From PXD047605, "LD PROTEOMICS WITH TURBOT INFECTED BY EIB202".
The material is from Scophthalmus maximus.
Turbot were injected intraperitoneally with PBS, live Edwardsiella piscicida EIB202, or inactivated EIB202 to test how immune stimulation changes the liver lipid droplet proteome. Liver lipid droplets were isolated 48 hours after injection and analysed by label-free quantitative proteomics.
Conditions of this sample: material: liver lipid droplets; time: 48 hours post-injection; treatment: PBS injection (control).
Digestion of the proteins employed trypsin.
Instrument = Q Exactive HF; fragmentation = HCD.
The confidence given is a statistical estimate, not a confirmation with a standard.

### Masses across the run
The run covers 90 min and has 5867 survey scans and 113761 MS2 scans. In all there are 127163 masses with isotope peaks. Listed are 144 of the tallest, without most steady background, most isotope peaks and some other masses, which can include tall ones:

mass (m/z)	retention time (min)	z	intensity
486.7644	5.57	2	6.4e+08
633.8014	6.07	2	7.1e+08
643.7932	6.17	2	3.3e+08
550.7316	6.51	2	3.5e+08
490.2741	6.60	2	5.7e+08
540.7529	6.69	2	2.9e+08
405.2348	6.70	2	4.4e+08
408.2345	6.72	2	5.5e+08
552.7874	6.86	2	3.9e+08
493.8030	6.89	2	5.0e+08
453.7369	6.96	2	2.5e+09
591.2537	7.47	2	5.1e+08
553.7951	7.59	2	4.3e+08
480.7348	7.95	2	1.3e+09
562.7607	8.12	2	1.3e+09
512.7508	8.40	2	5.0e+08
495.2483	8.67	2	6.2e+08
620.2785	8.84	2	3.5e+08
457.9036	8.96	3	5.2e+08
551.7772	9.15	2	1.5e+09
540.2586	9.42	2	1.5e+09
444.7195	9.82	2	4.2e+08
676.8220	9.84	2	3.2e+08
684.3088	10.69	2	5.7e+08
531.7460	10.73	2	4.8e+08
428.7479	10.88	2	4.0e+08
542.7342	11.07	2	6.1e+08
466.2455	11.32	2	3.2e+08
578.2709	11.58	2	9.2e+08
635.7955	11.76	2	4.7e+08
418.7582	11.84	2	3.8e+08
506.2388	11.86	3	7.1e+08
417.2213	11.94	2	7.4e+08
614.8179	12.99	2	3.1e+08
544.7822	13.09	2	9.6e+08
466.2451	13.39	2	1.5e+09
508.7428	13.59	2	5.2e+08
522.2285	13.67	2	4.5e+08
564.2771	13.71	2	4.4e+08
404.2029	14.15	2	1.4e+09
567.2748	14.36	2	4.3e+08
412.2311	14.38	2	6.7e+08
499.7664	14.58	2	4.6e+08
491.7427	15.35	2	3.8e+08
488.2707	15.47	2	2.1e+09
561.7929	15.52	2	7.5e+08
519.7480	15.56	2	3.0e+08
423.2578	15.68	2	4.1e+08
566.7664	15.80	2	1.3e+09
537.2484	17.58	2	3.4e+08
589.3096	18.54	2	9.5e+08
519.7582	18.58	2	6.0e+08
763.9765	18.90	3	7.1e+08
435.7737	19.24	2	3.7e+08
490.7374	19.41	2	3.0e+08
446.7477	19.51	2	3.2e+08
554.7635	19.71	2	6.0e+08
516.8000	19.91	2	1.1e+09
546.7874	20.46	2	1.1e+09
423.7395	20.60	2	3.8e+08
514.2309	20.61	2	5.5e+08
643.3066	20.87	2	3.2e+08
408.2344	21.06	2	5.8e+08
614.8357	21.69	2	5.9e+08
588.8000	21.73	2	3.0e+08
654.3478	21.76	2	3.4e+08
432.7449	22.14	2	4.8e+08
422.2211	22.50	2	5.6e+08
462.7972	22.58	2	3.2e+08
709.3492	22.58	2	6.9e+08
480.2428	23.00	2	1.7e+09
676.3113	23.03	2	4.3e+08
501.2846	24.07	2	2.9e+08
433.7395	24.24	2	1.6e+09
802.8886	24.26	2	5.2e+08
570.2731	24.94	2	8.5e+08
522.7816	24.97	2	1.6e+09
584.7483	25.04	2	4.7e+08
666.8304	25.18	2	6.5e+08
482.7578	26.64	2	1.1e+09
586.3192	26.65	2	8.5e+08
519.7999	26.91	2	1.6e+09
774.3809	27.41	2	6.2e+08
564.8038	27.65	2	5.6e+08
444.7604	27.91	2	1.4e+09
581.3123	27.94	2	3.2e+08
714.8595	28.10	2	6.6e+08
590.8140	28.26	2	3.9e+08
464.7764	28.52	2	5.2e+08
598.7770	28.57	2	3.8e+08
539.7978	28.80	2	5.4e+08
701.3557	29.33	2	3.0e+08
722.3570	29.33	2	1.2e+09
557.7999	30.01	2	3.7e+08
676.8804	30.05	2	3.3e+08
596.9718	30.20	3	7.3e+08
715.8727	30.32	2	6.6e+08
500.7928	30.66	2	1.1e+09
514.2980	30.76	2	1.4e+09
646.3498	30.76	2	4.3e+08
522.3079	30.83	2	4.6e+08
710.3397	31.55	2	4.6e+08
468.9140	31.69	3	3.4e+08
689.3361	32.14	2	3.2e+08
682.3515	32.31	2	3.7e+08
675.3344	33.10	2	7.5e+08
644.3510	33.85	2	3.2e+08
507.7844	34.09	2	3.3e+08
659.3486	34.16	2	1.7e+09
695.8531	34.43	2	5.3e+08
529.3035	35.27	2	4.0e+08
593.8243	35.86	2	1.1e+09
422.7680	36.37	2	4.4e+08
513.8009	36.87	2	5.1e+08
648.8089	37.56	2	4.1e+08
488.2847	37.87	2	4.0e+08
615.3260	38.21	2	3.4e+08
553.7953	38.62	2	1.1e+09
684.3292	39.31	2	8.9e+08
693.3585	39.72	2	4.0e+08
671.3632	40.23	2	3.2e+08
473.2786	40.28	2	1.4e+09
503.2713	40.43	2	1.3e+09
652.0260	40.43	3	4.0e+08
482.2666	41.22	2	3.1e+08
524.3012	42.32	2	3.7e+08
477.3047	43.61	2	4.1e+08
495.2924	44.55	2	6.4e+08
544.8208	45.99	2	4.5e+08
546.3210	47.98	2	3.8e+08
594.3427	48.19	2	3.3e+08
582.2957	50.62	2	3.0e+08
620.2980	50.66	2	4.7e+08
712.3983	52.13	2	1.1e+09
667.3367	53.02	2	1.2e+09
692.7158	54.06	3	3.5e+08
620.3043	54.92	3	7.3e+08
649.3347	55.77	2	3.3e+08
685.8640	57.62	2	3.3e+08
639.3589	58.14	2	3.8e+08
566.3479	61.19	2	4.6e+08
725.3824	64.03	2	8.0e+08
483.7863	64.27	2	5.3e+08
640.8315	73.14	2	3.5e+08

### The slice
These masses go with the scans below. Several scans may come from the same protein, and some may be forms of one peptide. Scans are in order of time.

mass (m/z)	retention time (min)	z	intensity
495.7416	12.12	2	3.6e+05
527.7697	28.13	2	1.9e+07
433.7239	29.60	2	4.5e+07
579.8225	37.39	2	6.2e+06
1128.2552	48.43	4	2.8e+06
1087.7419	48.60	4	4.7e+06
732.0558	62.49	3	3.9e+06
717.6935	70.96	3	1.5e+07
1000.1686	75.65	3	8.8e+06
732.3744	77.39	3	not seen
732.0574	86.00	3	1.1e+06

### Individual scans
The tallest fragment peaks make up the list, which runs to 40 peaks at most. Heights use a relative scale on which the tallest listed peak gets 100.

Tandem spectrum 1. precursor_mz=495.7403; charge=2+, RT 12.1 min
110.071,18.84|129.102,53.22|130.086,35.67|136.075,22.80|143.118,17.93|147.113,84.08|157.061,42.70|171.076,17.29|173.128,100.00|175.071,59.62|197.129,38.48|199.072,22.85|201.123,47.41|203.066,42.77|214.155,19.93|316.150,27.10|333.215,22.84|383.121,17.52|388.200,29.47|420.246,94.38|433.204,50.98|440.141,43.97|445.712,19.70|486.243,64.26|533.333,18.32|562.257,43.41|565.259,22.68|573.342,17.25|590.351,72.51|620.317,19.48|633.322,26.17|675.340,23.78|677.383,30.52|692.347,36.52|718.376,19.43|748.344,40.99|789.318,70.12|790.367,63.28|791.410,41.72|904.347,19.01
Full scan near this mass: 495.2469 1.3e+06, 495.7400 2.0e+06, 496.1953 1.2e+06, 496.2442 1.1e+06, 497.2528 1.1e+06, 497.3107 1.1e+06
Suggested sequence: [Gln->pyro-Glu]-QSDSGISSVK [high, 99%]
From: Dolichyl-diphosphooligosaccharide--protein glycosyltransferase subunit 1 (rpn1, A0A8D3D635)
Fragment assignments: y1 +K at 147.113 | y3 +SV at 333.215 | y4 +S at 420.246 | y5 +I at 533.333 | y6 +G at 590.351 | y7 +S at 677.383 | b2 +[Gln->pyro-Glu]-QS at 199.072 | y1-H2O at 129.102 | y1-NH3 at 130.086 | b4-H2O at 383.121 | b5-H2O at 440.141 | a2 at 171.076
Probable second peptide in the scan: SIDLGGGESR, 2+, precursor 495.75. Ions: b2 at 201.123 | b3 at 316.150 | y6 at 562.257 | y7 at 675.340 | y8 at 790.367

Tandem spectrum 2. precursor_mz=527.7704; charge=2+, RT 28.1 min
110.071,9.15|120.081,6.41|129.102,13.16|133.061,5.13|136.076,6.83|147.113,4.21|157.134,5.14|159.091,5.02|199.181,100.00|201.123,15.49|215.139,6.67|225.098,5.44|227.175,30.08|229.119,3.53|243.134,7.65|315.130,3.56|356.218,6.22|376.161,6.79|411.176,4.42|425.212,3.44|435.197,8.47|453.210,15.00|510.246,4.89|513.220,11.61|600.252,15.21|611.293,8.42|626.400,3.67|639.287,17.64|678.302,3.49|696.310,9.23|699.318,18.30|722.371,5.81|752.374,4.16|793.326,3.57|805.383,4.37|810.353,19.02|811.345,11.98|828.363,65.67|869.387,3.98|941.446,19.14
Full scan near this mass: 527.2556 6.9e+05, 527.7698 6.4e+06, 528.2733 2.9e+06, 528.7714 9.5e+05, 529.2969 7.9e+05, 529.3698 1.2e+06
Suggested sequence: IIEVSHWGN [high, 99%]
From: Dolichyl-diphosphooligosaccharide--protein glycosyltransferase subunit 1 (rpn1, A0A8D3D635)
Fragment assignments: y1 +N at 133.061 | y3 +WG at 376.161 | y4 +H at 513.220 | y5 +S at 600.252 | y6 +V at 699.318 | y7 +E at 828.363 | y8 +I at 941.446 | b2 +II at 227.175 | b3 +E at 356.218 | y7-H2O at 810.353 | a2 at 199.181 | internal EV-CO at 201.123 | internal IE-CO at 215.139 | internal SH at 225.098 | internal EV at 229.119 | internal IE at 243.134 | internal SHW at 411.176 | internal EVSH at 453.210 | internal VSHW at 510.246 | H immonium at 110.071 | W immonium at 159.091

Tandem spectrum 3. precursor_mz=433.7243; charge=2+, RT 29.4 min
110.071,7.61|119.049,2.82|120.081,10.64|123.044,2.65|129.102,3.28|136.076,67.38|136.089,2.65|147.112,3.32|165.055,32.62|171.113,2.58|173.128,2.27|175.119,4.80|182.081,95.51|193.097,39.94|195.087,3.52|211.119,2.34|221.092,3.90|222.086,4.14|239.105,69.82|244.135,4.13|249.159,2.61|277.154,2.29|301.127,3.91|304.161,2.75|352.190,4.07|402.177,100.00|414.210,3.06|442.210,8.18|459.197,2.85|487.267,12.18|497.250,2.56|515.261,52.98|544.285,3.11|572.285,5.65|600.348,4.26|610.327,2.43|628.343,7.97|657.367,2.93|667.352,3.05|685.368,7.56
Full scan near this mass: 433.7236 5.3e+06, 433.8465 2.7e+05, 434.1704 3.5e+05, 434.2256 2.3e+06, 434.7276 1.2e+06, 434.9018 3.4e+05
Suggested sequence: THYIIGY [fairly high, 85%]
From: Dolichyl-diphosphooligosaccharide--protein glycosyltransferase subunit 1 (rpn1, A0A8D3D635)
Fragment assignments: y1 +Y at 182.081 | y2 +G at 239.105 | y3 +I at 352.190 | b3 +THY at 402.177 | b4 +I at 515.261 | b5 +I at 628.343 | b6 +G at 685.368 | y2-H2O at 221.092 | b4-H2O at 497.250 | b6-H2O at 667.352 | a2 at 211.119 | a4 at 487.267 | a5 at 600.348 | a6 at 657.367 | internal IG at 171.113 | internal YI-CO at 249.159 | internal YI at 277.154 | internal HY at 301.127 | internal HYI at 414.210 | H immonium at 110.071 | Y immonium at 136.076

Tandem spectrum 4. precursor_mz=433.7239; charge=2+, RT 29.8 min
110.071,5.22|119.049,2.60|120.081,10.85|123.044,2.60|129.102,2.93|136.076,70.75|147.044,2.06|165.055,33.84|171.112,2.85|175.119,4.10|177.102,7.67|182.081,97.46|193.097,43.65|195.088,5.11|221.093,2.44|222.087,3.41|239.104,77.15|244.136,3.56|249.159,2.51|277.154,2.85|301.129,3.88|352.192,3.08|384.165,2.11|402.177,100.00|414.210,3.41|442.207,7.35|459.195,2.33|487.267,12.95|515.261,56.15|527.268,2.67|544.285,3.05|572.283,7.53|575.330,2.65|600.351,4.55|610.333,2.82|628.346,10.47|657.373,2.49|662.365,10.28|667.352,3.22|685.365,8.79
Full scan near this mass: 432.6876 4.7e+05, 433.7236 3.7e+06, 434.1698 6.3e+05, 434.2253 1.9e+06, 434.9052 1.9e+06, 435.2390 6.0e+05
Same precursor as scan 3 and at about the same time. Recurring here: scan 3's b3, b4, b5, b6, y1 and y2.
Suggested sequence: THYIIGY [fairly high, 90%]
From: Dolichyl-diphosphooligosaccharide--protein glycosyltransferase subunit 1 (rpn1, A0A8D3D635)
Fragment assignments: y1 +Y at 182.081 | y2 +G at 239.104 | b3 +THY at 402.177 | b4 +I at 515.261 | b5 +I at 628.346 | b6 +G at 685.365 | y2-H2O at 221.093 | b3-H2O at 384.165 | b5-H2O at 610.333 | b6-H2O at 667.352 | a4 at 487.267 | a5 at 600.351 | a6 at 657.373 | internal IG at 171.112 | internal YI-CO at 249.159 | internal YI at 277.154 | internal HY at 301.129 | internal HYI at 414.210 | H immonium at 110.071 | Y immonium at 136.076

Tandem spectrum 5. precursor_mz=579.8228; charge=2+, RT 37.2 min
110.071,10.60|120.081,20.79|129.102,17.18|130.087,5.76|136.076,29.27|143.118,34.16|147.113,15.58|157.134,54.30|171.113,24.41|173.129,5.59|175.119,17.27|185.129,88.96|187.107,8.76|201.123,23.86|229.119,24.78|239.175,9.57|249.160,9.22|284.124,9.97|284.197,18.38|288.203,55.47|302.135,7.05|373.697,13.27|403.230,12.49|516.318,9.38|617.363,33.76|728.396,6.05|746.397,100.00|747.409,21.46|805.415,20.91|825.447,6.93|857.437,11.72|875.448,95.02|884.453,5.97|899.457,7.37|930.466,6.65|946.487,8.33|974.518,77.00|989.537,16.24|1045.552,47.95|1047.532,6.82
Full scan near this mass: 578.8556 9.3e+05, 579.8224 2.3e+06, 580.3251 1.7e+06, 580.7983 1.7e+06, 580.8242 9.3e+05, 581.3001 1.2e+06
Suggested sequence: IAVEETIDLR [high, 99%]
From: Dolichyl-diphosphooligosaccharide--protein glycosyltransferase subunit 1 (rpn1, A0A8D3D635)
Fragment assignments: y1 +R at 175.119 | y2 +L at 288.203 | y3 +D at 403.230 | y4 +I at 516.318 | y5 +T at 617.363 | y7 +EE at 875.448 | y8 +V at 974.518 | y9 +A at 1045.552 | b2 +IA at 185.129 | b3 +V at 284.197 | y6-H2O at 728.396 | y7-H2O at 857.437 | a2 at 157.134 | internal AV-CO at 143.118 | internal AV at 171.113 | internal VE-CO at 201.123 | internal VE at 229.119

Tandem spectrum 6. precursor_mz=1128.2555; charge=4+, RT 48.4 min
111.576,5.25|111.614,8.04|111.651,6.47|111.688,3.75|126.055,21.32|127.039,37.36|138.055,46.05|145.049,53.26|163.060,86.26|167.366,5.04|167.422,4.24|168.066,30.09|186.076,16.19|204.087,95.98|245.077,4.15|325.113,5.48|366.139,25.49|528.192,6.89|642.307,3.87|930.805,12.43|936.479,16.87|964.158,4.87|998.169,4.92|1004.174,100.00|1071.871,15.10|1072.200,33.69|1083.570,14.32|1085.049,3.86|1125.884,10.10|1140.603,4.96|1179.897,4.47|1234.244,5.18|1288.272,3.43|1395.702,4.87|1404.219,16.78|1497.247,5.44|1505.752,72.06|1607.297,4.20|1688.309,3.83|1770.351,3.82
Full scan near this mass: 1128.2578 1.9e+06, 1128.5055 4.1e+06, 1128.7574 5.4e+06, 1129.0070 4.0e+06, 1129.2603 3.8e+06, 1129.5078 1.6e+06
Suggested sequence: no reliable match

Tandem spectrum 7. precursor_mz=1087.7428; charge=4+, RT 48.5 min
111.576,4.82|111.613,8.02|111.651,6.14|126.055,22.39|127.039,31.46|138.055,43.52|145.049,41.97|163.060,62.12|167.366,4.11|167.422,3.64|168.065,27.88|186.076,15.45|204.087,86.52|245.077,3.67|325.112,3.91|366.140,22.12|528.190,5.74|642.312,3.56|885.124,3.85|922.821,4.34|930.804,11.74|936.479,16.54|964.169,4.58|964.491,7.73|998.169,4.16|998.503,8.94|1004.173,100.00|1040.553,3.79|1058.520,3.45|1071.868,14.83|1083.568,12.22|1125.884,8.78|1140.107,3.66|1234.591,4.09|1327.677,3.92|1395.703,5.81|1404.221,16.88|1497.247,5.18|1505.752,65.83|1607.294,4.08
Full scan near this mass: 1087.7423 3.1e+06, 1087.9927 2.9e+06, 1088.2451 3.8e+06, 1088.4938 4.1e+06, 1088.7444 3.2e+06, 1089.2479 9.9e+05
Suggested sequence: unknown

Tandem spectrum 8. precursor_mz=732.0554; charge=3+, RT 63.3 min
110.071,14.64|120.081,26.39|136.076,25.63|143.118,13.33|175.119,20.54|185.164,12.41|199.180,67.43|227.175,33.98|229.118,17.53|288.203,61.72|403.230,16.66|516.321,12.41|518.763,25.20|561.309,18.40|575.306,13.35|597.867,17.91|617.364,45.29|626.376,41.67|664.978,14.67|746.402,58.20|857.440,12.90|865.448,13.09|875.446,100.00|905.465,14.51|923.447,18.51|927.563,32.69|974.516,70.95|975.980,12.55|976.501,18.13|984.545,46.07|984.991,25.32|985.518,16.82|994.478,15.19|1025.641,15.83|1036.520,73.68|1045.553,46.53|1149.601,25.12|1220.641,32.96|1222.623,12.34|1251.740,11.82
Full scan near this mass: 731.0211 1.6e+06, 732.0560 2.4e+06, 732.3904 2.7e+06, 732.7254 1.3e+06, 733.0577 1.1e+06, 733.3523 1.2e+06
Relative to scan 5, the neutral mass is about 1035.51 Da heavier. Recurring here: that scan's y1, y2, y3, y5, y7, y8 and y9. Shifted by that mass: that scan's b2 to 1220.641 (b11 here).
Suggested sequence: IIEVSHWGNIAVEETIDLR [high, 99%]
From: Dolichyl-diphosphooligosaccharide--protein glycosyltransferase subunit 1 (rpn1, A0A8D3D635)
Fragment assignments: y1 +R at 175.119 | y2 +L at 288.203 | y3 +D at 403.230 | y5 +TI at 617.364 | y6 +E at 746.402 | y7 +E at 875.446 | y8 +V at 974.516 | y9 +A at 1045.553 | b2 +II at 227.175 | b7 at 865.448 | b9 +GN at 1036.520 | b9²⁺ at 518.763 | b10 +I at 1149.601 | b10²⁺ at 575.306 | b11 +A at 1220.641 | y7-H2O at 857.440 | y17-NH3²⁺ at 975.980 | a2 at 199.180 | internal EV at 229.118 | H immonium at 110.071

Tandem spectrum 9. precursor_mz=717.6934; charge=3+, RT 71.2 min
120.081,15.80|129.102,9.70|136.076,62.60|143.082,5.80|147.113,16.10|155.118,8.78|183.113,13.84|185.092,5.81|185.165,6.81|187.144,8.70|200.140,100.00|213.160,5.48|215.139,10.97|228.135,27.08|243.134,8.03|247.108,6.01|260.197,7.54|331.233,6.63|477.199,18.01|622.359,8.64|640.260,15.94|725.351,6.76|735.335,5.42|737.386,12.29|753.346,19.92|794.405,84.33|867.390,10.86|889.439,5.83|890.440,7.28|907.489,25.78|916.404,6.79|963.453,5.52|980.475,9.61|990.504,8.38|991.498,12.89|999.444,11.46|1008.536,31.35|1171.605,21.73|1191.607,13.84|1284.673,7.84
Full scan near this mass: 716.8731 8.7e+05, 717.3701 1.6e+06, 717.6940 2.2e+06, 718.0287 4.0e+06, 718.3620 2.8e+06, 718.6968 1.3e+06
Suggested sequence: NLPSYEYLYTLGDQYALK [high, 99%]
From: Dolichyl-diphosphooligosaccharide--protein glycosyltransferase subunit 1 (rpn1, A0A8D3D635)
Fragment assignments: y1 +K at 147.113 | y2 +L at 260.197 | y3 +A at 331.233 | y5 +QY at 622.359 | y6 +D at 737.386 | y7 +G at 794.405 | y8 +L at 907.489 | y9 +T at 1008.536 | y10 +Y at 1171.605 | b2 +NL at 228.135 | b7 at 867.390 | b8 +L at 980.475 | y1-H2O at 129.102 | b8-NH3 at 963.453 | a2 at 200.140 | internal PS at 185.092 | internal TL-CO at 187.144 | internal TL at 215.139 | internal PSYE at 477.199 | internal PSYEY at 640.260 | internal PSYEYL at 753.346 | Y immonium at 136.076

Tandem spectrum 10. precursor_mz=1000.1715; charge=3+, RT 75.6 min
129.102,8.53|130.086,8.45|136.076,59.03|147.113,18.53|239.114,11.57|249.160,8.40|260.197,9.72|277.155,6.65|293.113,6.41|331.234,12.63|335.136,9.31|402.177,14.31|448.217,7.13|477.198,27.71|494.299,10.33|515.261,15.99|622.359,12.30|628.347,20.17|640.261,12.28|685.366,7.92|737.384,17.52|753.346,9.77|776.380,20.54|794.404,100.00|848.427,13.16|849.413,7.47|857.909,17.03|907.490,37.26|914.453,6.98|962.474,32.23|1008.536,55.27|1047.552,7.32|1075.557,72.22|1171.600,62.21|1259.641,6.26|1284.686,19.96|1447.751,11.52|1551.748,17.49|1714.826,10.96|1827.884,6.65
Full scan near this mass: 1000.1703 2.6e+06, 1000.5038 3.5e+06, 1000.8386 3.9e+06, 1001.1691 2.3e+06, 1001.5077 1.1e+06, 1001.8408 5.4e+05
Against scan 9, the neutral mass is about 847.43 Da heavier. The peaks in common include that scan's y2, y3, y5, y6, y7, y8, y9 and y10. Moved by the same mass: that scan's b2 to 1075.557 (b9 here), b7 to 1714.826 (b14 here), b8 to 1827.884 (b15 here).
Suggested sequence: THYIIGYNLPSYEYLYTLGDQYALK [high, 99%]
From: Dolichyl-diphosphooligosaccharide--protein glycosyltransferase subunit 1 (rpn1, A0A8D3D635)
Fragment assignments: y1 +K at 147.113 | y2 +L at 260.197 | y3 +A at 331.234 | y4 +Y at 494.299 | y5 +Q at 622.359 | y6 +D at 737.384 | y7 +G at 794.404 | y8 +L at 907.490 | y9 +T at 1008.536 | y10 +Y at 1171.600 | y11 +L at 1284.686 | y12 +Y at 1447.751 | b2 +TH at 239.114 | b3 +Y at 402.177 | b4 +I at 515.261 | b5 +I at 628.347 | b6 +G at 685.366 | b7 +Y at 848.427 | b8 +N at 962.474 | b9 +L at 1075.557 | b11 +PS at 1259.641 | b13 +YE at 1551.748 | b13²⁺ at 776.380 | b14 +Y at 1714.826 | b14²⁺ at 857.909 | b15 +L at 1827.884 | b15²⁺ at 914.453 | y1-H2O at 129.102 | y1-NH3 at 130.086 | internal YI-CO at 249.160 | internal YI at 277.155 | internal YE at 293.113 | internal GYN at 335.136 | internal IGYN at 448.217 | internal PSYE at 477.198 | internal PSYEY at 640.261 | internal PSYEYL at 753.346 | Y immonium at 136.076

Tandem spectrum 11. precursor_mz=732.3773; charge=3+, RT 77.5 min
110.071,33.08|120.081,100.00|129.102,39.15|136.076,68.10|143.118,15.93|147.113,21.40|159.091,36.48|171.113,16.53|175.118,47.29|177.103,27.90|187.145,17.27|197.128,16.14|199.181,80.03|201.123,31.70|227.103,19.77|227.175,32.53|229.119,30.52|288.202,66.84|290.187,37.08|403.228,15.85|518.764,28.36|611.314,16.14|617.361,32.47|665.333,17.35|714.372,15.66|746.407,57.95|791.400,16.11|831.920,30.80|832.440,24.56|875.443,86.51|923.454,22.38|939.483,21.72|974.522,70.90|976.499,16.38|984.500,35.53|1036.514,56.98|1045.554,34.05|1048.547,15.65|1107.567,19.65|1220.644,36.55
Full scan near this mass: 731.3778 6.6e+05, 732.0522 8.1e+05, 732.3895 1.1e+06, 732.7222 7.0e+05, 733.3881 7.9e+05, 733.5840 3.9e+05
Suggested sequence: IIEVSHWGNIAVEETIDLR at M+1 [fairly high, 90%]
From: Dolichyl-diphosphooligosaccharide--protein glycosyltransferase subunit 1 (rpn1, A0A8D3D635)
Fragment assignments: y1 +R at 175.118 | y2 +L at 288.202 | y3 +D at 403.228 | y5 +TI at 617.361 | y6 +E at 746.407 | y7 +E at 875.443 | y8 +V at 974.522 | y9 +A at 1045.554 | y17²⁺ at 984.500 | b2 +II at 227.175 | b9 at 1036.514 | b9²⁺ at 518.764 | b11 +IA at 1220.644 | a2 at 199.181 | internal AV-CO at 143.118 | internal AV at 171.113 | internal EV-CO at 201.123 | internal EV at 229.119 | H immonium at 110.071 | W immonium at 159.091

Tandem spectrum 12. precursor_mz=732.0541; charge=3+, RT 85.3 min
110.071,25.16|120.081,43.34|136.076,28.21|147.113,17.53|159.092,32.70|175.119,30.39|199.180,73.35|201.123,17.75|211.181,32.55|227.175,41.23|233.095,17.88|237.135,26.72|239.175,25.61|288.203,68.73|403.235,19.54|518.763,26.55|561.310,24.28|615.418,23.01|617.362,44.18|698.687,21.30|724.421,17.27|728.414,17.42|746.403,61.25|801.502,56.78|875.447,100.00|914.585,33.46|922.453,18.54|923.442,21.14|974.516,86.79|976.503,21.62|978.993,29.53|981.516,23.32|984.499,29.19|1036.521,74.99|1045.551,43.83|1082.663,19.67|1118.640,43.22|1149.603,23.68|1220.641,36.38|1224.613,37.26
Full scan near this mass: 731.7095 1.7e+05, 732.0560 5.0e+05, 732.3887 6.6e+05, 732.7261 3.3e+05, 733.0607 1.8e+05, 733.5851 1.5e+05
The same precursor as scan 8, but 22 min later. Recurring here: scan 8's b11, y1, y2, y5, y6, y7, y8 and y9.
Suggested sequence: IIEVSHWGNIAVEETIDLR [high, 99%]
From: Dolichyl-diphosphooligosaccharide--protein glycosyltransferase subunit 1 (rpn1, A0A8D3D635)
Fragment assignments: y1 +R at 175.119 | y2 +L at 288.203 | y5 +TID at 617.362 | y6 +E at 746.403 | y7 +E at 875.447 | y8 +V at 974.516 | y9 +A at 1045.551 | y17²⁺ at 984.499 | b2 +II at 227.175 | b9 at 1036.521 | b9²⁺ at 518.763 | b10 +I at 1149.603 | b11 +A at 1220.641 | a2 at 199.180 | H immonium at 110.071 | W immonium at 159.092

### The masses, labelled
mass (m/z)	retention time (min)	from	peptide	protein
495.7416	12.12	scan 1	[Gln->pyro-Glu]-QSDSGISSVK	rpn1
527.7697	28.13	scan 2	IIEVSHWGN	rpn1
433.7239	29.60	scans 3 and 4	THYIIGY	rpn1
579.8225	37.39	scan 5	IAVEETIDLR	rpn1
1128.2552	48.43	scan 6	unknown	-
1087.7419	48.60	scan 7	unknown	-
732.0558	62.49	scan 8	IIEVSHWGNIAVEETIDLR	rpn1
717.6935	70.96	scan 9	NLPSYEYLYTLGDQYALK	rpn1
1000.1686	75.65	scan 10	THYIIGYNLPSYEYLYTLGDQYALK	rpn1
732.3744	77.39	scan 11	IIEVSHWGNIAVEETIDLR at M+1	rpn1
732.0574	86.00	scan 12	IIEVSHWGNIAVEETIDLR	rpn1

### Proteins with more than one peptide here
- Scans 1, 2, 3, 4, 5, 8, 9, 10, 11 and 12: 7 peptides of Dolichyl-diphosphooligosaccharide--protein glycosyltransferase subunit 1 (rpn1, A0A8D3D635). These scans cover residues 233-251, 269-278 and 328-352 of its 607 residues.